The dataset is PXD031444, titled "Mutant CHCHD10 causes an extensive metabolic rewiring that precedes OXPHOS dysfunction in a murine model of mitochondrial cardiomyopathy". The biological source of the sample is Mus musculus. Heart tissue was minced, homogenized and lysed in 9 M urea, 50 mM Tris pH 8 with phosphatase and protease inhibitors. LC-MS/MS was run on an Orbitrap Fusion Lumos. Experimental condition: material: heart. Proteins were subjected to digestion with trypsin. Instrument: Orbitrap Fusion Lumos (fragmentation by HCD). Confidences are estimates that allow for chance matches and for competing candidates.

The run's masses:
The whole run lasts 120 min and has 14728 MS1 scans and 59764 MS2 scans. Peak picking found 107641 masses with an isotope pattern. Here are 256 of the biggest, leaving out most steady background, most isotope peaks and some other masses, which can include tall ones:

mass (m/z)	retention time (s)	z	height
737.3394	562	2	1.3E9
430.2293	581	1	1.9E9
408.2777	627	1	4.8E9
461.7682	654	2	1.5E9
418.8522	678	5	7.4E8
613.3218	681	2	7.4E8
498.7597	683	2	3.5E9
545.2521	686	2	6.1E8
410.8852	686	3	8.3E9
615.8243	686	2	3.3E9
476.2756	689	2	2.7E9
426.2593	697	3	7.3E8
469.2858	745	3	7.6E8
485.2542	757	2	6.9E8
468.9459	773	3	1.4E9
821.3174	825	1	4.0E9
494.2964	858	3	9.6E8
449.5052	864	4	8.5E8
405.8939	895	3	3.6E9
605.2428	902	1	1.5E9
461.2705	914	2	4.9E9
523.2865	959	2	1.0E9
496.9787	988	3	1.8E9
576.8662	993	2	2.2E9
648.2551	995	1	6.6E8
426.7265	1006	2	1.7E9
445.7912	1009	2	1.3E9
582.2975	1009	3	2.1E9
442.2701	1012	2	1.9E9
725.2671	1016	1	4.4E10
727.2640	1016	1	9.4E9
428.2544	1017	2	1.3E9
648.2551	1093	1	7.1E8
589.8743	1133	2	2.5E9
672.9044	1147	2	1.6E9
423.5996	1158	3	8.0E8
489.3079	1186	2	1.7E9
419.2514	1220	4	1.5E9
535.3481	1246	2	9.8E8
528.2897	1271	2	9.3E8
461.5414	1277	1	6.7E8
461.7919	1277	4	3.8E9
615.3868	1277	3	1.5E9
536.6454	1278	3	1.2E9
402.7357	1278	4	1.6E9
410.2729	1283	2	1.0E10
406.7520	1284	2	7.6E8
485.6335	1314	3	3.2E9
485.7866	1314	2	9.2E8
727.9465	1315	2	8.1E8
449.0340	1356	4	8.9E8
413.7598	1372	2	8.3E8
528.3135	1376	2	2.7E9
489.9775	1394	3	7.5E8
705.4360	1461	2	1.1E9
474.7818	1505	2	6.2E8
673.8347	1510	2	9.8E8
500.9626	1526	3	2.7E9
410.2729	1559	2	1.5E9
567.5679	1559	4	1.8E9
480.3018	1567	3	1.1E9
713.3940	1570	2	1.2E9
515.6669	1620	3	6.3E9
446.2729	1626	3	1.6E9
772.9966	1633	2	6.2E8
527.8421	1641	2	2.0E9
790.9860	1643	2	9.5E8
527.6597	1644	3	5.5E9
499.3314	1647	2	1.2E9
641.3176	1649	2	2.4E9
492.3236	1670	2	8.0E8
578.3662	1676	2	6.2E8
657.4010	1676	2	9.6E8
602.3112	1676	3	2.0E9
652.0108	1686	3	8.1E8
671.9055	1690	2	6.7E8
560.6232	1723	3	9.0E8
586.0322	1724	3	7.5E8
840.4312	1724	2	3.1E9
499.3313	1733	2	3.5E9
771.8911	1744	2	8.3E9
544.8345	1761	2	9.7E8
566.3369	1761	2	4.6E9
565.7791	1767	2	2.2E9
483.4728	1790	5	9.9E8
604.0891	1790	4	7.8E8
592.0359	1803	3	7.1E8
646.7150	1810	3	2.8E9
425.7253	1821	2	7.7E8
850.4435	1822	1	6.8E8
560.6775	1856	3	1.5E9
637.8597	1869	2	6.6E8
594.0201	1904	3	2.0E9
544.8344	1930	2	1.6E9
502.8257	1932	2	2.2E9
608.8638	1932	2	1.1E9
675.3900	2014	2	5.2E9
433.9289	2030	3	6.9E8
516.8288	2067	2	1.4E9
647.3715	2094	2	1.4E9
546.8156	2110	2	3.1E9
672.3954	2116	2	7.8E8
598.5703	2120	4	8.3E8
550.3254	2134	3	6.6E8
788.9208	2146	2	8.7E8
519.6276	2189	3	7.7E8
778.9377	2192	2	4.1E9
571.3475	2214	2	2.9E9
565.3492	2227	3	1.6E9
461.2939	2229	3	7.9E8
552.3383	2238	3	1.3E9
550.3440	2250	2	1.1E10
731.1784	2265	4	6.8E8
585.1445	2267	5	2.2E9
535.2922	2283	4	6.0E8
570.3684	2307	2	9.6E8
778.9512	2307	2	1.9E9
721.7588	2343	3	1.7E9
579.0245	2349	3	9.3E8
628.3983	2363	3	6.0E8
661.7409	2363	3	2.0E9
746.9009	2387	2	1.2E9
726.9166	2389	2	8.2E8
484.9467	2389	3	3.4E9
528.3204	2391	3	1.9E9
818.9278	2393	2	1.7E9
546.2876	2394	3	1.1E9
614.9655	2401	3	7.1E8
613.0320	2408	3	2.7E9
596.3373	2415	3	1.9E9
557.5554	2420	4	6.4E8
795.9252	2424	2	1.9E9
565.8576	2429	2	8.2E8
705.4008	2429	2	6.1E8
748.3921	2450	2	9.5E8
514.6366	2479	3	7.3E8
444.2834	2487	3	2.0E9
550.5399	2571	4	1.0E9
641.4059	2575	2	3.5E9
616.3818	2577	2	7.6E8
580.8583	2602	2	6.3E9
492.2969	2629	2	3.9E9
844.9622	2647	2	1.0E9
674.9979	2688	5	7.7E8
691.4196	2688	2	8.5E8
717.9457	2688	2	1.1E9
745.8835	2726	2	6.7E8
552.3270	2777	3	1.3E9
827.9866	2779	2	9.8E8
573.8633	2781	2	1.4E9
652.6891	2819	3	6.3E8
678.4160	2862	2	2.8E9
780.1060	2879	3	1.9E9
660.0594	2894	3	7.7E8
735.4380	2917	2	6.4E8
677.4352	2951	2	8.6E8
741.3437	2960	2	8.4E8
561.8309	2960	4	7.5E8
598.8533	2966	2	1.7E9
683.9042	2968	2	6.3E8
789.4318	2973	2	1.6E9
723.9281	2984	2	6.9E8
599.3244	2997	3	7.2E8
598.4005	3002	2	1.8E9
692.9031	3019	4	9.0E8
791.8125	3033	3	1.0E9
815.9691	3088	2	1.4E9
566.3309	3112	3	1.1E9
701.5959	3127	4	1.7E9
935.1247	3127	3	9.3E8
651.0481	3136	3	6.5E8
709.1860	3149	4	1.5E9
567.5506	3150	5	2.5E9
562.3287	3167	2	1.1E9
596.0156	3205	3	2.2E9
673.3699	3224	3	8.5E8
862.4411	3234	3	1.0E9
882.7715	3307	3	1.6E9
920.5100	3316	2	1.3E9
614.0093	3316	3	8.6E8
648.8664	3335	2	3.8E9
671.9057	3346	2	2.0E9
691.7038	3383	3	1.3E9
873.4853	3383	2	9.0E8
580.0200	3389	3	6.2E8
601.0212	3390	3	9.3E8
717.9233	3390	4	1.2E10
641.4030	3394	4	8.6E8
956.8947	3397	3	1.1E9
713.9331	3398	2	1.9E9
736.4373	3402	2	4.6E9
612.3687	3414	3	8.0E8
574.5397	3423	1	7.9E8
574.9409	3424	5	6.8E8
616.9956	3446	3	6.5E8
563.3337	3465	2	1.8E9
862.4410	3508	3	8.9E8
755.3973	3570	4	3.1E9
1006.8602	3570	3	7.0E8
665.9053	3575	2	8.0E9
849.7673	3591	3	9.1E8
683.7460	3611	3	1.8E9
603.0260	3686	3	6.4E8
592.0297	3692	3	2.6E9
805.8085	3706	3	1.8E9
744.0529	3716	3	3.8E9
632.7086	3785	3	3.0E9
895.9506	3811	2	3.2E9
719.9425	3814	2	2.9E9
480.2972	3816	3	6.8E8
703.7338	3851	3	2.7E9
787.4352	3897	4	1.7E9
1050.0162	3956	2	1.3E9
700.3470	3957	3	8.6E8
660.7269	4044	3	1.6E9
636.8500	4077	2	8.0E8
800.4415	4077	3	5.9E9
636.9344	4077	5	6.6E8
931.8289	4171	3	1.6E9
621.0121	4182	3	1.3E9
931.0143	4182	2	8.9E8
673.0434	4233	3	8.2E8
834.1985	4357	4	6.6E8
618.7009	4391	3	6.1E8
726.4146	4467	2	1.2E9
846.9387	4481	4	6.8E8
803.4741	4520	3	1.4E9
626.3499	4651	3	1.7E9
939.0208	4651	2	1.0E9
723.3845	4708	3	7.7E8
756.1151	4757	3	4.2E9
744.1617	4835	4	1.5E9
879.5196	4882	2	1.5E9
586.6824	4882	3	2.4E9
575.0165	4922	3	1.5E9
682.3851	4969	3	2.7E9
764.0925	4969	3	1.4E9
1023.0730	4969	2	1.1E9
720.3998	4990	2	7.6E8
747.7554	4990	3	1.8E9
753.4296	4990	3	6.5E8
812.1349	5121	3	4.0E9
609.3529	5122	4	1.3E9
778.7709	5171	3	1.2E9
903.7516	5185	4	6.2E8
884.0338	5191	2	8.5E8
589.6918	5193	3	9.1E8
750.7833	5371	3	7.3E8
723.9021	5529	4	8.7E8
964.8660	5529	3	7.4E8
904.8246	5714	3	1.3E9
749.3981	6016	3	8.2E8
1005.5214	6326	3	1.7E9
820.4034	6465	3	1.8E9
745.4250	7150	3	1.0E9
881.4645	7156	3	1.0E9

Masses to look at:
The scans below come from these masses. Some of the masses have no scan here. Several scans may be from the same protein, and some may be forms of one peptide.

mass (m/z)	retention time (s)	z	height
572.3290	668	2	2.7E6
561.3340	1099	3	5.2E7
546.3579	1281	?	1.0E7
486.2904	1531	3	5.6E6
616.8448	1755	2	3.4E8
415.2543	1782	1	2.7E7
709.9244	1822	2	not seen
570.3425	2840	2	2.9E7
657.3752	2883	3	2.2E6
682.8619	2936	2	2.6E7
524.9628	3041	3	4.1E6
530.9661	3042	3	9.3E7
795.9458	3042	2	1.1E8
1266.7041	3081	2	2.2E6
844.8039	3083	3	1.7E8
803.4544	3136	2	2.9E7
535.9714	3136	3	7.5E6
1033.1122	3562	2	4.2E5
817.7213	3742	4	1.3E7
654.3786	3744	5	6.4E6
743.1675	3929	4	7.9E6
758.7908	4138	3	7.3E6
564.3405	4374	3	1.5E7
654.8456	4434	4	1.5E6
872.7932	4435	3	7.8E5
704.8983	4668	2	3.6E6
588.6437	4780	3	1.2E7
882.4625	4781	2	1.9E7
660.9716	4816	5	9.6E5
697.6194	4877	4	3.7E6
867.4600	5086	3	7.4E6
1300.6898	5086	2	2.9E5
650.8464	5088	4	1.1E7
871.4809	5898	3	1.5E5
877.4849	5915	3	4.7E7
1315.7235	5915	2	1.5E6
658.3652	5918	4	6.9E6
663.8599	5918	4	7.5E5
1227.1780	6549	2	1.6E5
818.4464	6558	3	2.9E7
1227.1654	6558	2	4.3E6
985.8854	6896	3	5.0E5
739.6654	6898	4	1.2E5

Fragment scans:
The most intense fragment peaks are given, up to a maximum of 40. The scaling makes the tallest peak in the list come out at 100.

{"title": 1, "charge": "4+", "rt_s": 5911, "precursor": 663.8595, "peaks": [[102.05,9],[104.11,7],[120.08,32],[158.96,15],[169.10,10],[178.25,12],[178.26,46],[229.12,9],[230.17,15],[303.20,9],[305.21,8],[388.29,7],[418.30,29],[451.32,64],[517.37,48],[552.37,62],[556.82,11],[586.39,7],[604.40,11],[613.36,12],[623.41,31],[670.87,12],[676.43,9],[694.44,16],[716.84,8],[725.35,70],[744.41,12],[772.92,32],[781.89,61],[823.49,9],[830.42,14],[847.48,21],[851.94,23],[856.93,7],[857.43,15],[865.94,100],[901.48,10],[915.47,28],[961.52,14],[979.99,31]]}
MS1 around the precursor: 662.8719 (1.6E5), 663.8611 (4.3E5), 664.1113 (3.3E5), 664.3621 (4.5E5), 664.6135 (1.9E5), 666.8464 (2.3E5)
Explained peaks: none made
Interpretation: unidentified

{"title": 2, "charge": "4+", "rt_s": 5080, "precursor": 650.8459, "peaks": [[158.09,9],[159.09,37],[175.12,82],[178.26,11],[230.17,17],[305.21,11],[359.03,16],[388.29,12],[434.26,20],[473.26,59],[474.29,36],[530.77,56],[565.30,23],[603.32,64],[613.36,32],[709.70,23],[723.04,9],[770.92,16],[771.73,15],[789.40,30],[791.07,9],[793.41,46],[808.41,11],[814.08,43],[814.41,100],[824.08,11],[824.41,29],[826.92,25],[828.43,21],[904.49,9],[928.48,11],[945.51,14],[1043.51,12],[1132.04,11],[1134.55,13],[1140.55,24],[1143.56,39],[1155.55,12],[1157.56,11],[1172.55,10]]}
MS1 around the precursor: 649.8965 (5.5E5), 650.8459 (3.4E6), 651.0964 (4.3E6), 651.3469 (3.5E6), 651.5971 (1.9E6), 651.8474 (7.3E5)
Explained peaks: y1 at 175.12 | y3 at 474.29 | y4 at 603.32 | y5 at 789.40 | y6 at 945.51 | y6^2 at 473.26 | y7^2 at 530.77 | y10^2 at 904.49 | y13^3 at 723.04 | b1 at 434.26 | b2 at 565.30 | b4 at 793.41 | b5^2 at 613.36 | b7^2 at 770.92 | b8^2 at 828.43 | b11^3 at 709.70 | b12^3 at 771.73 | y1-NH3 at 158.09 | y6-NH3 at 928.48 | y7-NH3 at 1043.51 | y8-NH3 at 1172.55 | immonium W at 159.09 | whole tag at 305.21
Interpretation: (+304.21)-EMIDK(+304.21)WEDRWEWLR
Conf.: 99%
From: Spectrin beta chain, non-erythrocytic 1 (Sptbn1, Q62261)

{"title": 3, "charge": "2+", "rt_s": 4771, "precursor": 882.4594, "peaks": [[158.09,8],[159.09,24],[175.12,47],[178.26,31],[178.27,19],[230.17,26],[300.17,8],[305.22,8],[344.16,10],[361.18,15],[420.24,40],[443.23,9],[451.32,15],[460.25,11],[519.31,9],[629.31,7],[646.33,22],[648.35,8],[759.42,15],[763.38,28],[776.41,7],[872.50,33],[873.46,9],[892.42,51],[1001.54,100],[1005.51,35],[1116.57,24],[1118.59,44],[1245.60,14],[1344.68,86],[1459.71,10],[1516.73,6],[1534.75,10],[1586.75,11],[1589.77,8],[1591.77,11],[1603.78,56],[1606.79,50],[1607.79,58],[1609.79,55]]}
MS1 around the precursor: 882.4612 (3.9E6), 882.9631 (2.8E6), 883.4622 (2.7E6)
Explained peaks: y1 at 175.12 | y3 at 361.18 | y4 at 460.25 | y5 at 646.33 | y6 at 759.42 | y7 at 872.50 | y8 at 1001.54 | y9 at 1116.57 | y11 at 1344.68 | b1 at 420.24 | b2 at 519.31 | b3 at 648.35 | b4 at 763.38 | b5 at 892.42 | b6 at 1005.51 | b7 at 1118.59 | y1-NH3 at 158.09 | y3-NH3 at 344.16 | y4-NH3 at 443.23 | y5-NH3 at 629.31 | parent-H2O^2 at 873.46 | internal-LW at 300.17 | immonium W at 159.09 | whole tag at 305.22
Interpretation: (+304.21)-DVEDEILWVGER
Conf.: 99%
From: Spectrin beta chain, non-erythrocytic 1 (Sptbn1, Q62261)

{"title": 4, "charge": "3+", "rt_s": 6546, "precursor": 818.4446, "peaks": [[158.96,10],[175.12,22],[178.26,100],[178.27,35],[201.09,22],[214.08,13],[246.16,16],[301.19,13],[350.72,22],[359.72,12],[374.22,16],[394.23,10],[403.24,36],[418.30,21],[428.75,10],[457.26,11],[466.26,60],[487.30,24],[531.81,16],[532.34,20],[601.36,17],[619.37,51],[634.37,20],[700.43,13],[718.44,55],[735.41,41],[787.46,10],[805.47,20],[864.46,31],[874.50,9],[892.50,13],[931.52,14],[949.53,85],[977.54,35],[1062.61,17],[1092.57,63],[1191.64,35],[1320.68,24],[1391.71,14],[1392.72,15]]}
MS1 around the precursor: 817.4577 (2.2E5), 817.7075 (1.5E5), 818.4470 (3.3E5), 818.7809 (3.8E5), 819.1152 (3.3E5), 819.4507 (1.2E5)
Explained peaks: y1 at 175.12 | y2 at 246.16 | y3 at 374.22 | y4 at 487.30 | y5 at 634.37 | y6 at 735.41 | y7 at 864.46 | y8 at 977.54 | y9 at 1092.57 | y10 at 1191.64 | y11 at 1320.68 | y12 at 1391.71 | b1 at 418.30 | b2 at 532.34 | b3 at 619.37 | b4 at 718.44 | b5 at 805.47 | b6 at 892.50 | b7 at 949.53 | b8 at 1062.61 | b3-H2O at 601.36 | b4-H2O at 700.43 | b5-H2O at 787.46 | b6-H2O at 874.50 | b7-H2O at 931.52 | internal-AE at 201.09 | y12 iso1 at 1392.72
Interpretation: (+304.21)-INSVSSGLAEVDLETFLQAR
Conf.: 99%
From: Citramalyl-CoA lyase, mitochondrial (Clybl, Q8R4N0)

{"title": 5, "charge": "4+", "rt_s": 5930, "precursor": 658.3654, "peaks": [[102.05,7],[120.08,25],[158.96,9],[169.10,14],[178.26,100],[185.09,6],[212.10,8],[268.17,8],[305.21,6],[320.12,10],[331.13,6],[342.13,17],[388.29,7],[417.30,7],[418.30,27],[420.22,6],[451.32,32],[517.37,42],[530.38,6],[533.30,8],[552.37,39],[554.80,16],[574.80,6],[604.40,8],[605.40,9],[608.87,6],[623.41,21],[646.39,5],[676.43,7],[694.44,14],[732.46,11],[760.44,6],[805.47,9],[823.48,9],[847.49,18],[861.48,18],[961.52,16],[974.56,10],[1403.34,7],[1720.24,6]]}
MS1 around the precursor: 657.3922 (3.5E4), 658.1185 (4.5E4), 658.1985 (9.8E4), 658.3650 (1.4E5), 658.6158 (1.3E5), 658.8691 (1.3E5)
Explained peaks: y1 at 451.32 | y2 at 552.37 | y3 at 623.41 | y4 at 694.44 | y5 at 823.48 | b1 at 418.30 | b2 at 517.37 | b3 at 604.40 | b4 at 732.46 | b5 at 847.49 | b6 at 961.52 | y3-H2O at 605.40 | y4-H2O at 676.43 | y5-H2O at 805.47 | internal-PA at 169.10 | internal-PAV at 268.17 | internal-GFD at 320.12 | internal-SQD at 331.13 | immonium E at 102.05 | immonium F at 120.08 | whole tag at 305.21
Interpretation: (+304.21)-LVSQDNFGFDLPAVEAATK(+304.21)
Conf.: 99%
From: Spectrin beta chain, non-erythrocytic 1 (Sptbn1, Q62261)

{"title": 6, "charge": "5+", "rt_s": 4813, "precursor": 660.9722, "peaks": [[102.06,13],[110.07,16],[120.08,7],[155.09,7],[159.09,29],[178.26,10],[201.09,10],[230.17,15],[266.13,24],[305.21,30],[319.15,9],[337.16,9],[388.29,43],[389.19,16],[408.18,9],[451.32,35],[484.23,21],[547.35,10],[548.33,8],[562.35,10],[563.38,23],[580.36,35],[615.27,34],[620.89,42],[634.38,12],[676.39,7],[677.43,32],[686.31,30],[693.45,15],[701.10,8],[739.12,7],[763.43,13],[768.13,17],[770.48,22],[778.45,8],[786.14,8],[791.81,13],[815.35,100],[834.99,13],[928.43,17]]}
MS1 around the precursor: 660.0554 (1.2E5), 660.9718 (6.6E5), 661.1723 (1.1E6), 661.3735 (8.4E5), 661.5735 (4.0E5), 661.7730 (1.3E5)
Explained peaks: y1 at 451.32 | y2 at 580.36 | y3 at 693.45 | y4^2 at 563.38 | y5^2 at 620.89 | y6^2 at 677.43 | y7^2 at 770.48 | y8^2 at 834.99 | y9^3 at 701.10 | y10^3 at 739.12 | y11^3 at 768.13 | y12^3 at 791.81 | b2 at 266.13 | b3 at 337.16 | b4 at 484.23 | b5 at 615.27 | b6 at 686.31 | b7 at 815.35 | b7^2 at 408.18 | b8 at 928.43 | y2-H2O at 562.35 | b3-H2O at 319.15 | internal-AE at 201.09 | internal-NK(+304.21) at 547.35 | internal-DK(+304.21) at 548.33 | internal-SNK(+304.21) at 634.38 | internal-NK(+304.21)E at 676.39 | internal-SNK(+304.21)E at 763.43 | immonium E at 102.06 | immonium H at 110.07 | immonium F at 120.08 | immonium W at 159.09 | whole tag at 305.21
Interpretation: HQAFMAELASNK(+304.21)EWLDK(+304.21)IEK(+304.21)
Conf.: 99%
From: Spectrin beta chain, non-erythrocytic 1 (Sptbn1, Q62261)

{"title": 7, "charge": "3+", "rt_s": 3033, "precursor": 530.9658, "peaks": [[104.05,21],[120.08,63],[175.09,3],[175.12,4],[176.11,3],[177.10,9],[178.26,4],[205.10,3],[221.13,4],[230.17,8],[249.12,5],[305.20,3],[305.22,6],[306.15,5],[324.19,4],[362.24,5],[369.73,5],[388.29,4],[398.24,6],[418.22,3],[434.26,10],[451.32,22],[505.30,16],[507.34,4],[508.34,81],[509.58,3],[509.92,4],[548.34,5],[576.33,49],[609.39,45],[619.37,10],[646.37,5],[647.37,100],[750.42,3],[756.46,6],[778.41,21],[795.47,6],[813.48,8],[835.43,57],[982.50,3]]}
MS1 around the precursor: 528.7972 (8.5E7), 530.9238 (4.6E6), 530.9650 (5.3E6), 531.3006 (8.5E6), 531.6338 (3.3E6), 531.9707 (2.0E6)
Explained peaks: y1 at 451.32 | y2 at 508.34 | y3 at 609.39 | y3^2 at 305.20 | y4 at 756.46 | y5 at 813.48 | b1 at 434.26 | b2 at 505.30 | b3 at 576.33 | b4 at 647.37 | b5 at 778.41 | b6 at 835.43 | b7 at 982.50 | y4-H2O^2 at 369.73 | y5-H2O at 795.47 | y5-H2O^2 at 398.24 | a3 at 548.34 | a4 at 619.37 | a5 at 750.42 | internal-GF-CO at 177.10 | internal-GF at 205.10 | internal-FT-CO at 221.13 | internal-FT at 249.12 | internal-GFT at 306.15 | immonium M at 104.05 | immonium F at 120.08 | whole tag at 305.22
Interpretation: (+304.21)-EAAAMGFTGK(+304.21)
Conf.: 99%
From: Citramalyl-CoA lyase, mitochondrial (Clybl, Q8R4N0)

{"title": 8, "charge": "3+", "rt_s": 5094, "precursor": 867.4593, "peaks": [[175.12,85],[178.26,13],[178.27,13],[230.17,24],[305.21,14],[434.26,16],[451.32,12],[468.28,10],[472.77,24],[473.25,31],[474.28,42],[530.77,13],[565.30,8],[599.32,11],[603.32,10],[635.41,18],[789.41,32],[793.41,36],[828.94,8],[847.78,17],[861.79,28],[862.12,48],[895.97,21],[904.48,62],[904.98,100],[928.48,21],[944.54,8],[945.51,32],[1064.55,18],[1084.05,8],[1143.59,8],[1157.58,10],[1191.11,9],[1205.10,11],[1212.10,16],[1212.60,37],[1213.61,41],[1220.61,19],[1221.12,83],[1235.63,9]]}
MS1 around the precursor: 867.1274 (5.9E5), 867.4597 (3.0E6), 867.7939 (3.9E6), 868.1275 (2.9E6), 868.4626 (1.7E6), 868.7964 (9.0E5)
Same neutral mass as scan 2, in a different charge state and at about the same time. The peaks in common include scan 2's y1, y3, y4, y5, y6, y6^2, y7^2 and y10^2.
Explained peaks: y1 at 175.12 | y3 at 474.28 | y4 at 603.32 | y5 at 789.41 | y6 at 945.51 | y6^2 at 473.25 | y7^2 at 530.77 | y10^2 at 904.48 | y13^2 at 1084.05 | b1 at 434.26 | b2 at 565.30 | b4 at 793.41 | y6-NH3 at 928.48 | y10-NH3^2 at 895.97 | b13-NH3^2 at 1205.10 | parent-NH3^3 at 861.79 | whole tag at 305.21 | parent-NH3^3 iso1 at 862.12 | y10^2 iso1 at 904.98
Interpretation: (+304.21)-EMIDK(+304.21)WEDRWEWLR
Conf.: 99%
From: Spectrin beta chain, non-erythrocytic 1 (Sptbn1, Q62261)

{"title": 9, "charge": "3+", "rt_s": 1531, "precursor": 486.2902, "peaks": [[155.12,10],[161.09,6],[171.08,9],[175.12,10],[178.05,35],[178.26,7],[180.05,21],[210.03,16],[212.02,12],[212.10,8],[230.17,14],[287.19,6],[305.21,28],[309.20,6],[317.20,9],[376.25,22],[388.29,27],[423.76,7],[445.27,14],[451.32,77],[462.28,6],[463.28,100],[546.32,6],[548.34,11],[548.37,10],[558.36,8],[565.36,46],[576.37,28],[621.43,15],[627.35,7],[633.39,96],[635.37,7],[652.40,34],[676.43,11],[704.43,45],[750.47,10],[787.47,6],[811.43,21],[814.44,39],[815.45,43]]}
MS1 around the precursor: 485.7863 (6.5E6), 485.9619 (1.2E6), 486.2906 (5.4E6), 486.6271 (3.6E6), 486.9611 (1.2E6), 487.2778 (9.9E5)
Explained peaks: y1 at 451.32 | y2 at 565.36 | y3 at 652.40 | b1 at 376.25 | b2 at 463.28 | b3 at 576.37 | b4 at 633.39 | b5 at 704.43 | y2-NH3 at 548.34 | y3-NH3 at 635.37 | b2-H2O at 445.27 | b3-H2O at 558.36 | b6-H2O at 787.47 | a3 at 548.37 | a5 at 676.43 | whole tag at 305.21
Interpretation: (+304.21)-ASIGATSNK(+304.21)
Conf.: 90%
From: Citramalyl-CoA lyase, mitochondrial (Clybl, Q8R4N0)

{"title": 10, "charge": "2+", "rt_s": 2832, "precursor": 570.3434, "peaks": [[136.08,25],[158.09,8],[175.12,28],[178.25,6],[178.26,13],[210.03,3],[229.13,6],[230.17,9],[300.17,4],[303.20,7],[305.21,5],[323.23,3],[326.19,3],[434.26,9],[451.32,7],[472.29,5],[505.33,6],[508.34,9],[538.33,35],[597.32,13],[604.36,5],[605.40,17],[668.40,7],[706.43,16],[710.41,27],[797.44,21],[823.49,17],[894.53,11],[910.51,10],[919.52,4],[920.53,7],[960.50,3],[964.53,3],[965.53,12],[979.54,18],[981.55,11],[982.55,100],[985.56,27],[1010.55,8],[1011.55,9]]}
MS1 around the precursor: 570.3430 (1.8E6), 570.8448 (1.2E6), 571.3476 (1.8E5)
Explained peaks: y1 at 175.12 | y6 at 706.43 | b1 at 434.26 | b2 at 597.32 | b3 at 710.41 | b4 at 823.49 | b5 at 894.53 | y1-NH3 at 158.09 | y2-NH3 at 229.13 | y3-NH3 at 300.17 | immonium Y at 136.08 | whole tag at 305.21
Interpretation: (+304.21)-EYLLAAR
Conf.: 99%
From: ADAMTS-like 5 (Adamtsl5, D3Z689)

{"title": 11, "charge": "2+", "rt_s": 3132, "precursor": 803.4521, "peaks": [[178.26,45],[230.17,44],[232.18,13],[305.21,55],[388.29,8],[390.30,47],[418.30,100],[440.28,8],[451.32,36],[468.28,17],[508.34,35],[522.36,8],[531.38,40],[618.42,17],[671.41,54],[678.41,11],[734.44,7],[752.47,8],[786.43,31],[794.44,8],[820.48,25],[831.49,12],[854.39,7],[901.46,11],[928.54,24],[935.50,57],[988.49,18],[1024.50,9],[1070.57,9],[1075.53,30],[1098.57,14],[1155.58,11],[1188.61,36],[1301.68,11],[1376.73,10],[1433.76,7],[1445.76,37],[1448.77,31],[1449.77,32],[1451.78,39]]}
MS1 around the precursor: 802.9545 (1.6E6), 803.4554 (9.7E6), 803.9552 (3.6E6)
Explained peaks: y1 at 451.32 | y2 at 508.34 | y3 at 671.41 | y4 at 786.43 | y5 at 901.46 | y6 at 988.49 | y7 at 1075.53 | y8 at 1188.61 | b1 at 418.30 | b2 at 531.38 | b3 at 618.42 | b5 at 820.48 | b6 at 935.50 | b7 at 1098.57 | b8 at 1155.58 | a1 at 390.30 | a7 at 1070.57 | parent-H2O^2 at 794.44 | whole tag at 305.21
Interpretation: (+304.21)-ILSSDDYGK(+304.21)
Conf.: 99%
From: Spectrin beta chain, non-erythrocytic 1 (Sptbn1, Q62261)

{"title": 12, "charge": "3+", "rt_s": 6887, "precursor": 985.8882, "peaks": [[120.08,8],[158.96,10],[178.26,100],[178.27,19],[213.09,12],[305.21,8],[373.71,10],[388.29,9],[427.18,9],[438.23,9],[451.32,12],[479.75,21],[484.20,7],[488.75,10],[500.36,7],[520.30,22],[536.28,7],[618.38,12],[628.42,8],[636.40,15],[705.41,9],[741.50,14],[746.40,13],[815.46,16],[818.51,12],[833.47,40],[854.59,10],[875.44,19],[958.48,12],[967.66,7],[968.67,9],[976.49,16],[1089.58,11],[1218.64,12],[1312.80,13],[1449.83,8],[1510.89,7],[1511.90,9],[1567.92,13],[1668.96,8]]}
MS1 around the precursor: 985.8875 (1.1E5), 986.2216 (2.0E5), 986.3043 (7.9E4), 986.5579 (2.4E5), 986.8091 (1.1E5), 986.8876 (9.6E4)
Explained peaks: y4 at 500.36 | y5 at 628.42 | y6 at 741.50 | y7 at 854.59 | y8 at 967.66 | b3 at 520.30 | b5 at 746.40 | b6 at 875.44 | b7 at 976.49 | b8 at 1089.58 | b7-H2O at 958.48 | whole tag at 305.21
Interpretation: (+304.21)-SAGPEETLQATGPTSQELLLQVLLR
Conf.: 90%
From: ADAMTS-like 5 (Adamtsl5, D3Z689)
Further peaks fit a co-eluting peptide: (+304.21)-ELASQPDVDGFLVGGASLK(+304.21)PEFVDIINAK(+304.21) (4+), giving y1 at 451.32 | b3 at 618.38 | y3 at 636.40 | b4 at 705.41 | b5 at 833.47 | y10 at 1449.83

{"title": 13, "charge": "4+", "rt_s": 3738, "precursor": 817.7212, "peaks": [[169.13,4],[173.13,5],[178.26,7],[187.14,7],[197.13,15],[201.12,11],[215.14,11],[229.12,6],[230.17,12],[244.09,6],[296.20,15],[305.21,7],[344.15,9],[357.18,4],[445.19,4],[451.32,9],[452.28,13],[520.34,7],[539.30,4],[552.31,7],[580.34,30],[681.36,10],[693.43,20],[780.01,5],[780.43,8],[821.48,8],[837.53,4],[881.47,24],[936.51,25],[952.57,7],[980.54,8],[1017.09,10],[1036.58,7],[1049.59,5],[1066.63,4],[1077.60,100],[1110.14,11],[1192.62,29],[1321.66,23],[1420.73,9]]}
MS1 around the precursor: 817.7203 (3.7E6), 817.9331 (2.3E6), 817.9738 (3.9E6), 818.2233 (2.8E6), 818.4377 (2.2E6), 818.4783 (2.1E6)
Explained peaks: y1 at 451.32 | y5^2 at 780.01 | y5^3 at 520.34 | y6^2 at 837.53 | y8^2 at 952.57 | y9^2 at 1017.09 | y10^2 at 1066.63 | y11^2 at 1110.14 | b1 at 452.28 | b2 at 580.34 | b3 at 693.43 | b4 at 821.48 | b5 at 936.51 | b6 at 1049.59 | internal-IQD at 357.18 | whole tag at 305.21
Interpretation: (+304.21)-FQIQDISVETEDNK(+304.21)EK(+304.21)K(+304.21)
Conf.: 99%
From: Spectrin beta chain, non-erythrocytic 1 (Sptbn1, Q62261)

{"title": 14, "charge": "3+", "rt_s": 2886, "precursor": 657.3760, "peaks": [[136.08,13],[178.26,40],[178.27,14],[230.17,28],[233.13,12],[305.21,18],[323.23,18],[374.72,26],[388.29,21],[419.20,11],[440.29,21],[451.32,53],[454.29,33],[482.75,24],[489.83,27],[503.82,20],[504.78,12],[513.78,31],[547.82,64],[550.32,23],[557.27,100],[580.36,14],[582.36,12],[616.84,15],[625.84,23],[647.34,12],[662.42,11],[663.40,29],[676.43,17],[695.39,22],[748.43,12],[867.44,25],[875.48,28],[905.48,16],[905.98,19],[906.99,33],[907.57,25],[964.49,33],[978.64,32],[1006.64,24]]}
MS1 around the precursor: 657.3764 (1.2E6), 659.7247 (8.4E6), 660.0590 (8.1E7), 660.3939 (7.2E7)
Explained peaks: y1 at 451.32 | y2 at 580.36 | y3 at 695.39 | y5 at 867.44 | y6 at 964.49 | y6^2 at 482.75 | b5 at 907.57 | b5^2 at 454.29 | b6 at 1006.64 | b6^2 at 503.82 | a6 at 978.64 | immonium Y at 136.08 | whole tag at 305.21
Interpretation: (+304.21)-RAVLYVPGN(+0.98)DEK(+304.21)
Conf.: 98%
From: Citramalyl-CoA lyase, mitochondrial (Clybl, Q8R4N0)

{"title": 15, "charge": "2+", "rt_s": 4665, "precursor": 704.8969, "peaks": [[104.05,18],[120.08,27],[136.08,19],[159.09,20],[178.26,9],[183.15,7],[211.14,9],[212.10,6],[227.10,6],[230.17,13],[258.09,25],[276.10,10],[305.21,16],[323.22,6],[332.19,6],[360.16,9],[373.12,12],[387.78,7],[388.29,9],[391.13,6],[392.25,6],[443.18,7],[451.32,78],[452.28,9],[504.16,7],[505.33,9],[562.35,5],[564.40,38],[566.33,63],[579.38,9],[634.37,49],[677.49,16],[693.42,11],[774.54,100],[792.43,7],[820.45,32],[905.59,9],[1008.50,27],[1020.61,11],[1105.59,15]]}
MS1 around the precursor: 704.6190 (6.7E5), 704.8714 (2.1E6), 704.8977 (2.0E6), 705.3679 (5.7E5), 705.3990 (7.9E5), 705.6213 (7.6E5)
Explained peaks: y1 at 451.32 | y2 at 564.40 | y3 at 677.49 | y4 at 774.54 | y5 at 905.59 | y6 at 1020.61 | b3 at 276.10 | b3-H2O at 258.09 | internal-PL-CO at 183.15 | internal-PL at 211.14 | internal-MID at 360.16 | immonium M at 104.05 | whole tag at 305.21
Interpretation: GSMIDMPLLK(+304.21)
Conf.: 99%
From: Citramalyl-CoA lyase, mitochondrial (Clybl, Q8R4N0)

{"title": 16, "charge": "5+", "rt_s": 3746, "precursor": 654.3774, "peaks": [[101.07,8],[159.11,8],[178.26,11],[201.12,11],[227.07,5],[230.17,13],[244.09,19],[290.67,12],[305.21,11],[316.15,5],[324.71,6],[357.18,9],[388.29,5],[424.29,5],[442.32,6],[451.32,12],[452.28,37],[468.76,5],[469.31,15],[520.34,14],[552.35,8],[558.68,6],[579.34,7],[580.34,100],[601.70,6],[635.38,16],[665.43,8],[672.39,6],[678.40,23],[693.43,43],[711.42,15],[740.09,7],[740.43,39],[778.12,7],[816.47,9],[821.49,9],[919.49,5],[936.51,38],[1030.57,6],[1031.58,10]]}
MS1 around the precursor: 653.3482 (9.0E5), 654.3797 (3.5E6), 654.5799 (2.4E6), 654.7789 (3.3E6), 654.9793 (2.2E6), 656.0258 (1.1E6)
The same neutral mass as scan 13, at another charge and at about the same time. The peaks in common include scan 13's b1, b2, b3, b4, b5, y1 and y5^3.
Explained peaks: y1 at 451.32 | y2^2 at 442.32 | y5^3 at 520.34 | y6^3 at 558.68 | y7^3 at 601.70 | y8^3 at 635.38 | y9^3 at 678.40 | y10^3 at 711.42 | y11^3 at 740.43 | y12^3 at 778.12 | y13^3 at 816.47 | b1 at 452.28 | b2 at 580.34 | b3 at 693.43 | b4 at 821.49 | b5 at 936.51 | b5-NH3 at 919.49 | b6-H2O at 1031.58 | a1 at 424.29 | a2 at 552.35 | a3 at 665.43 | internal-IS at 201.12 | internal-QD at 244.09 | internal-DIS at 316.15 | internal-IQD at 357.18 | immonium Q at 101.07 | whole tag at 305.21
Interpretation: (+304.21)-FQIQDISVETEDNK(+304.21)EK(+304.21)K(+304.21)
Conf.: 99%
From: Spectrin beta chain, non-erythrocytic 1 (Sptbn1, Q62261)

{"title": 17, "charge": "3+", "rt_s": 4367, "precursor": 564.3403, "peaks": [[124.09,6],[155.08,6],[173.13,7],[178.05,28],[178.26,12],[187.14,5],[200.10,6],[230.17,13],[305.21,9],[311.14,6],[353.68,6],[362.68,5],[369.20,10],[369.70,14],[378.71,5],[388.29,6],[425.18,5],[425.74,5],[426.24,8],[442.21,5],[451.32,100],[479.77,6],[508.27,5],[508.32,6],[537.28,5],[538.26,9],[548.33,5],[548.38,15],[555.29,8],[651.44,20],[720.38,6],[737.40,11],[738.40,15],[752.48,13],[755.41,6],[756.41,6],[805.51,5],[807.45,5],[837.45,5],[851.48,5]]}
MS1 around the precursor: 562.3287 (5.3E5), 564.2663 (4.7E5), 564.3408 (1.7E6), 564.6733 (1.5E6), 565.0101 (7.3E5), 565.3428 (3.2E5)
Explained peaks: y1 at 451.32 | y3 at 651.44 | y4 at 752.48 | b2 at 200.10 | b4 at 442.21 | b5 at 555.29 | b7 at 755.41 | y5-H2O at 805.51 | b3-NH3 at 311.14 | b4-NH3 at 425.18 | b5-H2O at 537.28 | b5-NH3 at 538.26 | b7-H2O at 737.40 | whole tag at 305.21
Interpretation: QAQNIVTLATSIK(+304.21)
Conf.: 99%
From: Citramalyl-CoA lyase, mitochondrial (Clybl, Q8R4N0)

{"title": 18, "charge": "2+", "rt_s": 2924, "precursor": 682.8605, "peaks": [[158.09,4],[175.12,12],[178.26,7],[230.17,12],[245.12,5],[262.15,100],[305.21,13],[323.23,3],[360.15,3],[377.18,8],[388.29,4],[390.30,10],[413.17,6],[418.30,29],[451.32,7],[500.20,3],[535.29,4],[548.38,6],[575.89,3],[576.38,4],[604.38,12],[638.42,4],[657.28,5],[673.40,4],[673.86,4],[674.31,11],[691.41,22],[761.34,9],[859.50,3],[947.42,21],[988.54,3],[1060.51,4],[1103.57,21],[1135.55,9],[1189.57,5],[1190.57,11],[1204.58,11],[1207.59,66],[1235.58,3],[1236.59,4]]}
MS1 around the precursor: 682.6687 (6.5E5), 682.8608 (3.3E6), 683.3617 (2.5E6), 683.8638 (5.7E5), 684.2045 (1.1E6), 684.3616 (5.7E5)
Explained peaks: y1 at 175.12 | y2 at 262.15 | y3 at 377.18 | y6 at 674.31 | y7 at 761.34 | y8 at 947.42 | b1 at 418.30 | b2 at 604.38 | b3 at 691.41 | b5 at 859.50 | b6 at 988.54 | b7 at 1103.57 | y1-NH3 at 158.09 | y2-NH3 at 245.12 | y3-NH3 at 360.15 | y6-NH3 at 657.28 | b3-H2O at 673.40 | a1 at 390.30 | a2 at 576.38 | parent-H2O^2 at 673.86 | internal-PAED at 413.17 | internal-PAEDS at 500.20 | whole tag at 305.21
Interpretation: (+304.21)-LWSPAEDSR
Conf.: 99%
From: ADAMTS-like 5 (Adamtsl5, D3Z689)

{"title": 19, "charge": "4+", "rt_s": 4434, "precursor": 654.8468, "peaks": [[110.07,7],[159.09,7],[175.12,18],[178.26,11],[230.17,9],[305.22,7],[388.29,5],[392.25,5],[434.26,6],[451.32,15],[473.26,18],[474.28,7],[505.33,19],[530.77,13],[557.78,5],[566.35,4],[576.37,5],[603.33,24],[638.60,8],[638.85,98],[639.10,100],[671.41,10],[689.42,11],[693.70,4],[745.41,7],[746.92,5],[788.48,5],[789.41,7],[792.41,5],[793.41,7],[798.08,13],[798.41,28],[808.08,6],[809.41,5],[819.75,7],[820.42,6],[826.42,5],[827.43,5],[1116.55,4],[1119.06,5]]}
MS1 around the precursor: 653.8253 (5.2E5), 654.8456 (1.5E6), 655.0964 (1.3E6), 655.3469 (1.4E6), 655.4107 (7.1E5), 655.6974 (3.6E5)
Relative to scan 8, the neutral mass is about 16.00 Da heavier. Shared peaks include that scan's b1, y1, y3, y4, y5, y6^2 and y7^2.
Explained peaks: y1 at 175.12 | y3 at 474.28 | y4 at 603.33 | y5 at 789.41 | y6^2 at 473.26 | y7^2 at 530.77 | b1 at 434.26 | b4-CH4SO at 745.41 | b8-H2O^2 at 827.43 | parent-CH4SO^4 at 638.85 | immonium W at 159.09 | whole tag at 305.22 | parent-CH4SO^4 iso1 at 639.10
Interpretation: (+304.21)-EM(+15.99)IDK(+304.21)WEDRWEWLR
Conf.: 98%
From: Spectrin beta chain, non-erythrocytic 1 (Sptbn1, Q62261)

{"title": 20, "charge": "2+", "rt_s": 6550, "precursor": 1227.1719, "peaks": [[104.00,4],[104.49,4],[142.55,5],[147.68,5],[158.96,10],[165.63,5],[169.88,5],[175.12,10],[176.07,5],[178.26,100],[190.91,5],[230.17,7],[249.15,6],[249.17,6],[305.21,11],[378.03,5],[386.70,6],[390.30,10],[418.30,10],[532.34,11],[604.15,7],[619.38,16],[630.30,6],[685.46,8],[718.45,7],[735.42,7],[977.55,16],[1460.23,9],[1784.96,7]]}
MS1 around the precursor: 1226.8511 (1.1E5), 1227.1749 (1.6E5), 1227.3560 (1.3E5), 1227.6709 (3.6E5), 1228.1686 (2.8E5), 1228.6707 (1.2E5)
The same neutral mass as scan 4, at another charge and at about the same time. Shared peaks include scan 4's b1, b2, b3, b4, y1, y6 and y8.
Explained peaks: y1 at 175.12 | y6 at 735.42 | y8 at 977.55 | b1 at 418.30 | b2 at 532.34 | b3 at 619.38 | b4 at 718.45 | a1 at 390.30 | whole tag at 305.21
Interpretation: (+304.21)-INSVSSGLAEVDLETFLQAR
Conf.: 90%
From: Citramalyl-CoA lyase, mitochondrial (Clybl, Q8R4N0)

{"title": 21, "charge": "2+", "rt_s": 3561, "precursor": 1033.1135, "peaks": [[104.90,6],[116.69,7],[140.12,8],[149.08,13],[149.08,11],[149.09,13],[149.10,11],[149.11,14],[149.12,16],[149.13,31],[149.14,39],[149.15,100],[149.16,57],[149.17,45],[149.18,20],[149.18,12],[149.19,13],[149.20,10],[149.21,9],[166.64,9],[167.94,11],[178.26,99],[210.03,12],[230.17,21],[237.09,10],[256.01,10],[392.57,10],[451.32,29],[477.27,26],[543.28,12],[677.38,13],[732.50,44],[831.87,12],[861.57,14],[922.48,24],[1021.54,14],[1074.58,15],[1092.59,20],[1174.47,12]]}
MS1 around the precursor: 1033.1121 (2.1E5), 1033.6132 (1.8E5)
Explained peaks: none made
Interpretation: unassigned

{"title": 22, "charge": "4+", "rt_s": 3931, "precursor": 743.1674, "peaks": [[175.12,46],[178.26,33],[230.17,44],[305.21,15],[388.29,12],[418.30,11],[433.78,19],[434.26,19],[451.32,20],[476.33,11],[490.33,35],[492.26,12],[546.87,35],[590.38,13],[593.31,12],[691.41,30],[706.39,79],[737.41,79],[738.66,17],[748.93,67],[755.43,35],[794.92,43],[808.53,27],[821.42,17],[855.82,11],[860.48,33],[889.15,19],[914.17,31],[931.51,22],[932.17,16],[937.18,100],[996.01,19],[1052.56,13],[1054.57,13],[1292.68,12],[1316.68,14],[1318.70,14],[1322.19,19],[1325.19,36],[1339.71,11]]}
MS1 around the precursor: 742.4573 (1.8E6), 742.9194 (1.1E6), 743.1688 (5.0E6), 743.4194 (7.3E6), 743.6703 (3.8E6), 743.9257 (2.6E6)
Explained peaks: y1 at 175.12 | y4 at 492.26 | y5 at 593.31 | y6 at 706.39 | y7 at 821.42 | y10^2 at 737.41 | y11^2 at 794.92 | y15^2 at 996.01 | y16^2 at 1052.56 | b1 at 434.26 | b2^2 at 433.78 | b3^2 at 490.33 | b4^2 at 546.87 | b5^2 at 590.38 | b7^2 at 691.41 | b8^2 at 748.93 | b12^3 at 755.43 | b15^3 at 855.82 | parent-H2O^4 at 738.66 | whole tag at 305.21
Interpretation: (+304.21)-EK(+304.21)ILSSDDYGK(+304.21)DLTSVMR
Conf.: 99%
From: Spectrin beta chain, non-erythrocytic 1 (Sptbn1, Q62261)

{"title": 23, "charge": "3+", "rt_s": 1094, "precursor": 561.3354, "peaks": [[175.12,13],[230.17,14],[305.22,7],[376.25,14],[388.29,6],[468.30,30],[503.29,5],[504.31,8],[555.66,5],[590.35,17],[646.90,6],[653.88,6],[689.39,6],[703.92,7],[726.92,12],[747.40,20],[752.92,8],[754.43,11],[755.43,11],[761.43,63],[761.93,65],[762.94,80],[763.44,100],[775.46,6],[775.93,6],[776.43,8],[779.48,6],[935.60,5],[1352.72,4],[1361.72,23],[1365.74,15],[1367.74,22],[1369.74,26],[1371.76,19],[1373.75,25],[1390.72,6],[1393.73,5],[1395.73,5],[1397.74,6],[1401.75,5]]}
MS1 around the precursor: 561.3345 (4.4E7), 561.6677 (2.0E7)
Explained peaks: y1 at 175.12 | y4 at 503.29 | y5 at 935.60 | y5^2 at 468.30 | y8^2 at 653.88 | b1 at 376.25 | b2 at 504.31 | b4 at 747.40 | b5^2 at 590.35 | b6^2 at 646.90 | b7^2 at 703.92 | parent-NH3^3 at 555.66 | internal-DK(+304.21)LN at 775.46 | whole tag at 305.22
Interpretation: (+304.21)-AQQDK(+304.21)LNTR
Conf.: 99%
From: Spectrin beta chain, non-erythrocytic 1 (Sptbn1, Q62261)

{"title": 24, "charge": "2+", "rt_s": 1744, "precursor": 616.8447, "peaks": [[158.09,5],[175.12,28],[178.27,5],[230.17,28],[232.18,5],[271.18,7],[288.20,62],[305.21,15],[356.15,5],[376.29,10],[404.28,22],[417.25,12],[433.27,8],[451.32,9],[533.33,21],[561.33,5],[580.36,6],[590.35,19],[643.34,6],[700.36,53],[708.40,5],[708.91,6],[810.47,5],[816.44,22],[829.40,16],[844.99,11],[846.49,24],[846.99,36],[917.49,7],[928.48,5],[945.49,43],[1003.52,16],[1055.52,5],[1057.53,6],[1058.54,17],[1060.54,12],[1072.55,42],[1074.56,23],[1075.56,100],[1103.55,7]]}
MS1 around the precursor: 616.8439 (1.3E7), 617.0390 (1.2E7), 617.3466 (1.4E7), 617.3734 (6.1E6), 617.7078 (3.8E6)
Explained peaks: y1 at 175.12 | y2 at 288.20 | y3 at 417.25 | y5 at 643.34 | y6 at 700.36 | y7 at 829.40 | b1 at 404.28 | b2 at 533.33 | b3 at 590.35 | b5 at 816.44 | b6 at 945.49 | y1-NH3 at 158.09 | y2-NH3 at 271.18 | a1 at 376.29 | a6 at 917.49 | internal-PEE at 356.15 | whole tag at 305.21
Interpretation: (+304.21)-VEGPEEIR
Conf.: 99%
From: Citramalyl-CoA lyase, mitochondrial (Clybl, Q8R4N0)

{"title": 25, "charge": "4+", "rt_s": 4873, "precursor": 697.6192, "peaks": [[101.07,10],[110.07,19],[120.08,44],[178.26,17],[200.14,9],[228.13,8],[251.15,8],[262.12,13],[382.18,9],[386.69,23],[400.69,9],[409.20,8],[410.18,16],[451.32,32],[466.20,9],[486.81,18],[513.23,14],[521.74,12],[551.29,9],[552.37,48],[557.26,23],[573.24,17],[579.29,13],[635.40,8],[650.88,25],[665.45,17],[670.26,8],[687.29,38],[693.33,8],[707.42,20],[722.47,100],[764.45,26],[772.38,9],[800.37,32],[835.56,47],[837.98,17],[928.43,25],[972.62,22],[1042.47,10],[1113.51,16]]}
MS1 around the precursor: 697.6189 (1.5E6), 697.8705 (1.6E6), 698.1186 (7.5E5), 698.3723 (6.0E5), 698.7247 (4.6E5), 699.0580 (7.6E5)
Explained peaks: y1 at 451.32 | y2 at 552.37 | y3 at 665.45 | y4 at 722.47 | y5 at 835.56 | y6 at 972.62 | y6^2 at 486.81 | y9^2 at 650.88 | y10^2 at 707.42 | y11^2 at 764.45 | y12^2 at 837.98 | b4 at 410.18 | b5 at 573.24 | b6 at 687.29 | b7 at 800.37 | b7^2 at 400.69 | b8 at 928.43 | b9 at 1042.47 | b9^2 at 521.74 | b10 at 1113.51 | b10^2 at 557.26 | b6-NH3 at 670.26 | b9-NH3^2 at 513.23 | a4 at 382.18 | a7 at 772.38 | internal-NL-CO at 200.14 | internal-NL at 228.13 | internal-HL at 251.15 | internal-FN at 262.12 | internal-AEQH at 466.20 | immonium Q at 101.07 | immonium H at 110.07 | immonium F at 120.08
Interpretation: SNAHYNLQNAFNLAEQHLGLTK(+304.21)
Conf.: 99%
From: Spectrin beta chain, non-erythrocytic 1 (Sptbn1, Q62261)

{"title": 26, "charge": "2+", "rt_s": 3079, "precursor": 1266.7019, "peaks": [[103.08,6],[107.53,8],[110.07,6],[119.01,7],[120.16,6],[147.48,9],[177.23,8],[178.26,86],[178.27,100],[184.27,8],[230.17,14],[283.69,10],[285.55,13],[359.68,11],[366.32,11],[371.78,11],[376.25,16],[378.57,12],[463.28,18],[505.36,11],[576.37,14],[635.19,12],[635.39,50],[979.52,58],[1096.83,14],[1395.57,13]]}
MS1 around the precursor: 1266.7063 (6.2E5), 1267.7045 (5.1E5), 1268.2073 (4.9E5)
Compared with scan 9, the neutral mass is about 1075.54 Da heavier. Shared peaks include that scan's b1, b2 and b3.
Explained peaks: y5 at 635.39 | y8 at 979.52 | b1 at 376.25 | b2 at 463.28 | b3 at 576.37
Interpretation: (+304.21)-ASIGATSNK(+304.21)DTQDILYAR
Conf.: 90%
From: Citramalyl-CoA lyase, mitochondrial (Clybl, Q8R4N0)

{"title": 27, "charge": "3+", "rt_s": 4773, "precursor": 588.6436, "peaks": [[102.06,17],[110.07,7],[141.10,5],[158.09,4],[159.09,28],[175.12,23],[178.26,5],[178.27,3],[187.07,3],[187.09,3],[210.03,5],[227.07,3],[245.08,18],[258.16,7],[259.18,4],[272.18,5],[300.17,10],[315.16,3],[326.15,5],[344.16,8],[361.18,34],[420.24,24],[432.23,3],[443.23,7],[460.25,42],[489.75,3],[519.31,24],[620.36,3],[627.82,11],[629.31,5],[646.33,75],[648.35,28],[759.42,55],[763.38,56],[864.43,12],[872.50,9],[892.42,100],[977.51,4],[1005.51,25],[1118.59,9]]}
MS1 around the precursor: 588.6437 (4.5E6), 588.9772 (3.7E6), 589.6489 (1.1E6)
The same neutral mass as scan 3, in a different charge state and at about the same time. Recurring here: that scan's b6, b7, y1, y3, y4, y5, y6 and y7.
Explained peaks: y1 at 175.12 | y3 at 361.18 | y4 at 460.25 | y5 at 646.33 | y6 at 759.42 | y7 at 872.50 | b1 at 420.24 | b2 at 519.31 | b3 at 648.35 | b4 at 763.38 | b5 at 892.42 | b6 at 1005.51 | b7 at 1118.59 | y1-NH3 at 158.09 | y3-NH3 at 344.16 | y4-NH3 at 443.23 | y5-NH3 at 629.31 | y5-NH3^2 at 315.16 | a3 at 620.36 | a5 at 864.43 | a6 at 977.51 | internal-GE at 187.07 | internal-ED-H2O at 227.07 | internal-ED at 245.08 | internal-LW-CO at 272.18 | internal-LW at 300.17 | immonium E at 102.06 | immonium W at 159.09
Interpretation: (+304.21)-DVEDEILWVGER
Conf.: 99%
From: Spectrin beta chain, non-erythrocytic 1 (Sptbn1, Q62261)

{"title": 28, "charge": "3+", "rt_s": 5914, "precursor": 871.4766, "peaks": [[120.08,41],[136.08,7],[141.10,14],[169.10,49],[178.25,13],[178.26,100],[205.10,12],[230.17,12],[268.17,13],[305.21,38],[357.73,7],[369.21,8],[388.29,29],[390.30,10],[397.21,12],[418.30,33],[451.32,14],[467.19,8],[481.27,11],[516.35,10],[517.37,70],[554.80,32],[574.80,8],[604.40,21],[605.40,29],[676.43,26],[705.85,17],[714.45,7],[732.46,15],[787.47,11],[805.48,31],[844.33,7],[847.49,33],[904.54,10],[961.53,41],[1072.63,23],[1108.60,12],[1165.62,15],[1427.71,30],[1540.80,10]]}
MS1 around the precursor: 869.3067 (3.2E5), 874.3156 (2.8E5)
Compared with scan 5, this peptide measures about 18.02 Da lighter. The peaks in common include scan 5's b1, b2, b3, b4, b5, b6 and y1. Shifted by that mass: that scan's y3 to 605.40, y4 to 676.43, y5 to 805.48.
Explained peaks: y1 at 451.32 | y3 at 605.40 | y4 at 676.43 | y5 at 805.48 | y6 at 904.54 | y8 at 1072.63 | b1 at 418.30 | b2 at 517.37 | b3 at 604.40 | b4 at 732.46 | b5 at 847.49 | b6 at 961.53 | b7 at 1108.60 | b8 at 1165.62 | b10 at 1427.71 | b11 at 1540.80 | y2-H2O at 516.35 | y5-H2O at 787.47 | b4-H2O at 714.45 | a1 at 390.30 | internal-PA-CO at 141.10 | internal-PA at 169.10 | internal-FG at 205.10 | internal-PAV at 268.17 | internal-DLPA at 397.21 | internal-FGFD at 467.19 | immonium F at 120.08 | whole tag at 305.21
Interpretation: (+304.21)-LVSQDNFGFDLPAVEAAT(-18.01)K(+304.21)
Conf.: 90%
From: Spectrin beta chain, non-erythrocytic 1 (Sptbn1, Q62261)

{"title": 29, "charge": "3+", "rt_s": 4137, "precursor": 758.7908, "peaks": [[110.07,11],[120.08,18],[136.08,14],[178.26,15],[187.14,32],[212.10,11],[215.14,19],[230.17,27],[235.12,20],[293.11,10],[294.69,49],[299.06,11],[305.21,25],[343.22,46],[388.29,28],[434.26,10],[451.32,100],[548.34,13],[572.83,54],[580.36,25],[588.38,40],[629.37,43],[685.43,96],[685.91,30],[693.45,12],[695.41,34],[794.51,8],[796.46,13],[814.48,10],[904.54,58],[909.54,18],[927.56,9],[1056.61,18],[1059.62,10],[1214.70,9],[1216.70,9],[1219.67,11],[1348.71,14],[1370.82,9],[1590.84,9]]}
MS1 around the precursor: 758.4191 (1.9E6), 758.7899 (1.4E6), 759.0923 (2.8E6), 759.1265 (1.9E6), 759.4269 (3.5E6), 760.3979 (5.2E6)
Explained peaks: y1 at 451.32 | y2 at 580.36 | y3 at 693.45 | y5 at 904.54 | b1 at 434.26 | b4^2 at 572.83 | b5^2 at 629.37 | b6 at 1370.82 | b6^2 at 685.91 | immonium Y at 136.08 | whole tag at 305.21
Interpretation: (+304.21)-EYK(+304.21)DIIPNIEK(+304.21)
Conf.: 99%
From: Small ribosomal subunit protein uS15m (Mrps15, Q9DC71)

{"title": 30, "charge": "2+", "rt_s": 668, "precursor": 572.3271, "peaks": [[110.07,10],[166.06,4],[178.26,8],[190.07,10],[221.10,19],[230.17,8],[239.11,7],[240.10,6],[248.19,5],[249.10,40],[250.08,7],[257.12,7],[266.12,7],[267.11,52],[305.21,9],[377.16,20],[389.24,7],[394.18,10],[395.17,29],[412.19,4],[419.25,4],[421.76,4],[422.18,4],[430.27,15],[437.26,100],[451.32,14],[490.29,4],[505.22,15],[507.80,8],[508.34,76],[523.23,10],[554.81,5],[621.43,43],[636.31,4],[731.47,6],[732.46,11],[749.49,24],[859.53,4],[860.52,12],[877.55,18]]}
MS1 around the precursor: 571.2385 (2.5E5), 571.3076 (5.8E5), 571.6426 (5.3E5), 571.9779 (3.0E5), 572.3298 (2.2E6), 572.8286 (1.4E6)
Explained peaks: y1 at 451.32 | y2 at 508.34 | y3 at 621.43 | y4 at 749.49 | y5 at 877.55 | y6^2 at 507.80 | b2 at 267.11 | b3 at 395.17 | b4 at 523.23 | b5 at 636.31 | y4-H2O at 731.47 | y4-NH3 at 732.46 | y5-NH3 at 860.52 | b2-H2O at 249.10 | b3-H2O at 377.16 | b4-H2O at 505.22 | a2 at 239.11 | internal-QQ at 257.12 | internal-HQ at 266.12 | internal-HQQ at 394.18 | immonium H at 110.07 | whole tag at 305.21
Interpretation: EHQQLGK(+304.21)
Conf.: 99%
From: Citramalyl-CoA lyase, mitochondrial (Clybl, Q8R4N0)

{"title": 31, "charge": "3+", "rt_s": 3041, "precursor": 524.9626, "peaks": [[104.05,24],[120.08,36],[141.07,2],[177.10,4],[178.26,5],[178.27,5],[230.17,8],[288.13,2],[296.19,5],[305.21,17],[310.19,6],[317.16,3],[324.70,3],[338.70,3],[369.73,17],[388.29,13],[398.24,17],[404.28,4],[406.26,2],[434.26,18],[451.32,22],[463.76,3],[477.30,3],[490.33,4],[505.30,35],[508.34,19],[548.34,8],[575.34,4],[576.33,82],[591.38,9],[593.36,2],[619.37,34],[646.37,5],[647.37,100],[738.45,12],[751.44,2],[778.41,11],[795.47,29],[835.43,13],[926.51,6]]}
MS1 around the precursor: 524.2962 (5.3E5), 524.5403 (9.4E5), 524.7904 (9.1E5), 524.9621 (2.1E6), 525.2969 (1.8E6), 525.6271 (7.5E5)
Compared with scan 7, this peptide measures about 18.01 Da lighter. Shared peaks include that scan's b1, b2, b3, b4, b5, b6, y1 and y2. Moved by the same mass, divided by the ion's charge: scan 7's y3 to 591.38, y3^2 to 296.19, y4 to 738.45, y5 to 795.47.
Explained peaks: y1 at 451.32 | y2 at 508.34 | y3 at 591.38 | y3^2 at 296.19 | y4 at 738.45 | y4^2 at 369.73 | y5 at 795.47 | y5^2 at 398.24 | y6 at 926.51 | y6^2 at 463.76 | b1 at 434.26 | b2 at 505.30 | b3 at 576.33 | b4 at 647.37 | b5 at 778.41 | b6 at 835.43 | y2-H2O at 490.33 | a1 at 406.26 | a2 at 477.30 | a3 at 548.34 | a4 at 619.37 | internal-T(-18.01)G at 141.07 | internal-GFT(-18.01) at 288.13 | immonium M at 104.05 | immonium F at 120.08 | whole tag at 305.21
Interpretation: (+304.21)-EAAAMGFT(-18.01)GK(+304.21)
Conf.: 90%
From: Citramalyl-CoA lyase, mitochondrial (Clybl, Q8R4N0)

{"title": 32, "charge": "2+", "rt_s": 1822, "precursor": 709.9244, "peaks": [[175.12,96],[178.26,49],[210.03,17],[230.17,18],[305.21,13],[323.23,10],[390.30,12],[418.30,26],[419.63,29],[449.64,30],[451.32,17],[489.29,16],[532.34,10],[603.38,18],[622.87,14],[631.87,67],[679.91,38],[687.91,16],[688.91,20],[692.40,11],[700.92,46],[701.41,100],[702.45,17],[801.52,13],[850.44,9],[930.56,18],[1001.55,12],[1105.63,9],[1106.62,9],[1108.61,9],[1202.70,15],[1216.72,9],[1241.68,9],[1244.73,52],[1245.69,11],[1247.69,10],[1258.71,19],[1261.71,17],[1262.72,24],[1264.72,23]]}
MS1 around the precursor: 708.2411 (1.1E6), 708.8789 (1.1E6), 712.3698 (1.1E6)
Explained peaks: y1 at 175.12 | y4 at 489.29 | y9 at 1001.55 | b1 at 418.30 | b2 at 532.34 | b3 at 603.38 | b4 at 702.45 | b5 at 801.52 | b6 at 930.56 | b9 at 1244.73 | b9^2 at 622.87 | a1 at 390.30 | parent-H2O^2 at 700.92 | parent-NH3^2 at 701.41 | whole tag at 305.21
Interpretation: (+304.21)-INAVVETGRR
Conf.: 99%
From: Spectrin beta chain, non-erythrocytic 1 (Sptbn1, Q62261)

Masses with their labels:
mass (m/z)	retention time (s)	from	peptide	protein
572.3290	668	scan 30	EHQQLGK(+304.21)	Clybl
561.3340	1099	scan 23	(+304.21)-AQQDK(+304.21)LNTR	Sptbn1
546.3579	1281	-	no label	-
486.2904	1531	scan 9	(+304.21)-ASIGATSNK(+304.21)	Clybl
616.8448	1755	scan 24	(+304.21)-VEGPEEIR	Clybl
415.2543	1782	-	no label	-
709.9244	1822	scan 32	(+304.21)-INAVVETGRR	Sptbn1
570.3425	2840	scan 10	(+304.21)-EYLLAAR	Adamtsl5
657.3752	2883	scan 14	(+304.21)-RAVLYVPGN(+0.98)DEK(+304.21)	Clybl
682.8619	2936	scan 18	(+304.21)-LWSPAEDSR	Adamtsl5
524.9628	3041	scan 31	(+304.21)-EAAAMGFT(-18.01)GK(+304.21)	Clybl
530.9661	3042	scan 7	(+304.21)-EAAAMGFTGK(+304.21)	Clybl
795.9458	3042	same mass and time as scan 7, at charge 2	(+304.21)-EAAAMGFTGK(+304.21)	Clybl
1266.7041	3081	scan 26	(+304.21)-ASIGATSNK(+304.21)DTQDILYAR	Clybl
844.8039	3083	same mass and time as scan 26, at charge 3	(+304.21)-ASIGATSNK(+304.21)DTQDILYAR	Clybl
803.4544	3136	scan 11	(+304.21)-ILSSDDYGK(+304.21)	Sptbn1
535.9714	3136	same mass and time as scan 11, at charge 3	(+304.21)-ILSSDDYGK(+304.21)	Sptbn1
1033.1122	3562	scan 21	no label	-
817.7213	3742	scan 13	(+304.21)-FQIQDISVETEDNK(+304.21)EK(+304.21)K(+304.21)	Sptbn1
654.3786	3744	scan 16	(+304.21)-FQIQDISVETEDNK(+304.21)EK(+304.21)K(+304.21)	Sptbn1
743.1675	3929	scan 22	(+304.21)-EK(+304.21)ILSSDDYGK(+304.21)DLTSVMR	Sptbn1
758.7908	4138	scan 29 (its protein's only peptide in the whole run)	(+304.21)-EYK(+304.21)DIIPNIEK(+304.21)	Mrps15 (rests on one peptide)
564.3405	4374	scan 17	QAQNIVTLATSIK(+304.21)	Clybl
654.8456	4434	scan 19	(+304.21)-EM(+15.99)IDK(+304.21)WEDRWEWLR	Sptbn1
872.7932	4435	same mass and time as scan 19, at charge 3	(+304.21)-EM(+15.99)IDK(+304.21)WEDRWEWLR	Sptbn1
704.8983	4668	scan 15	GSMIDMPLLK(+304.21)	Clybl
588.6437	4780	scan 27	(+304.21)-DVEDEILWVGER	Sptbn1
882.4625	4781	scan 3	(+304.21)-DVEDEILWVGER	Sptbn1
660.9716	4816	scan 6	HQAFMAELASNK(+304.21)EWLDK(+304.21)IEK(+304.21)	Sptbn1
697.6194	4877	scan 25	SNAHYNLQNAFNLAEQHLGLTK(+304.21)	Sptbn1
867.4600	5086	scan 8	(+304.21)-EMIDK(+304.21)WEDRWEWLR	Sptbn1
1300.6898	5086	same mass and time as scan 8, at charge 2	(+304.21)-EMIDK(+304.21)WEDRWEWLR	Sptbn1
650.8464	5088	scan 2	(+304.21)-EMIDK(+304.21)WEDRWEWLR	Sptbn1
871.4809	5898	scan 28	(+304.21)-LVSQDNFGFDLPAVEAAT(-18.01)K(+304.21)	Sptbn1
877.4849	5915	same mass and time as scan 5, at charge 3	(+304.21)-LVSQDNFGFDLPAVEAATK(+304.21)	Sptbn1
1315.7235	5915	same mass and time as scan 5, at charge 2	(+304.21)-LVSQDNFGFDLPAVEAATK(+304.21)	Sptbn1
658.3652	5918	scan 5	(+304.21)-LVSQDNFGFDLPAVEAATK(+304.21)	Sptbn1
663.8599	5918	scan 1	no label	-
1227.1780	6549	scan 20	(+304.21)-INSVSSGLAEVDLETFLQAR	Clybl
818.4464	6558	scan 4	(+304.21)-INSVSSGLAEVDLETFLQAR	Clybl
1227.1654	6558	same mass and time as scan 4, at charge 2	(+304.21)-INSVSSGLAEVDLETFLQAR	Clybl
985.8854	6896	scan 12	(+304.21)-SAGPEETLQATGPTSQELLLQVLLR	Adamtsl5
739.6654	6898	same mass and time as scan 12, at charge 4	(+304.21)-SAGPEETLQATGPTSQELLLQVLLR	Adamtsl5

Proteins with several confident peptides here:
- Scans 2, 3, 5, 6, 8, 11, 13, 16, 19, 22, 23, 25, 27, 28 and 32: 10 peptides of Spectrin beta chain, non-erythrocytic 1 (Sptbn1, Q62261). These scans cover residues 157-173, 228-249, 444-462, 658-675, 928-936, 1225-1234, 1316-1335, 1493-1504 and 2001-2014 of its 2363 residues.
- Scans 4, 7, 9, 14, 15, 17, 20, 24, 26, 30 and 31: 9 peptides of Citramalyl-CoA lyase, mitochondrial (Clybl, Q8R4N0). These scans cover residues 44-55, 106-125, 136-143, 207-224, 258-267, 301-307 and 314-336 of its 338 residues.
- Scans 10, 12 and 18: 3 peptides of ADAMTS-like 5 (Adamtsl5, D3Z689). These scans cover residues 275-299, 439-445 and 467-475 of its 485 residues.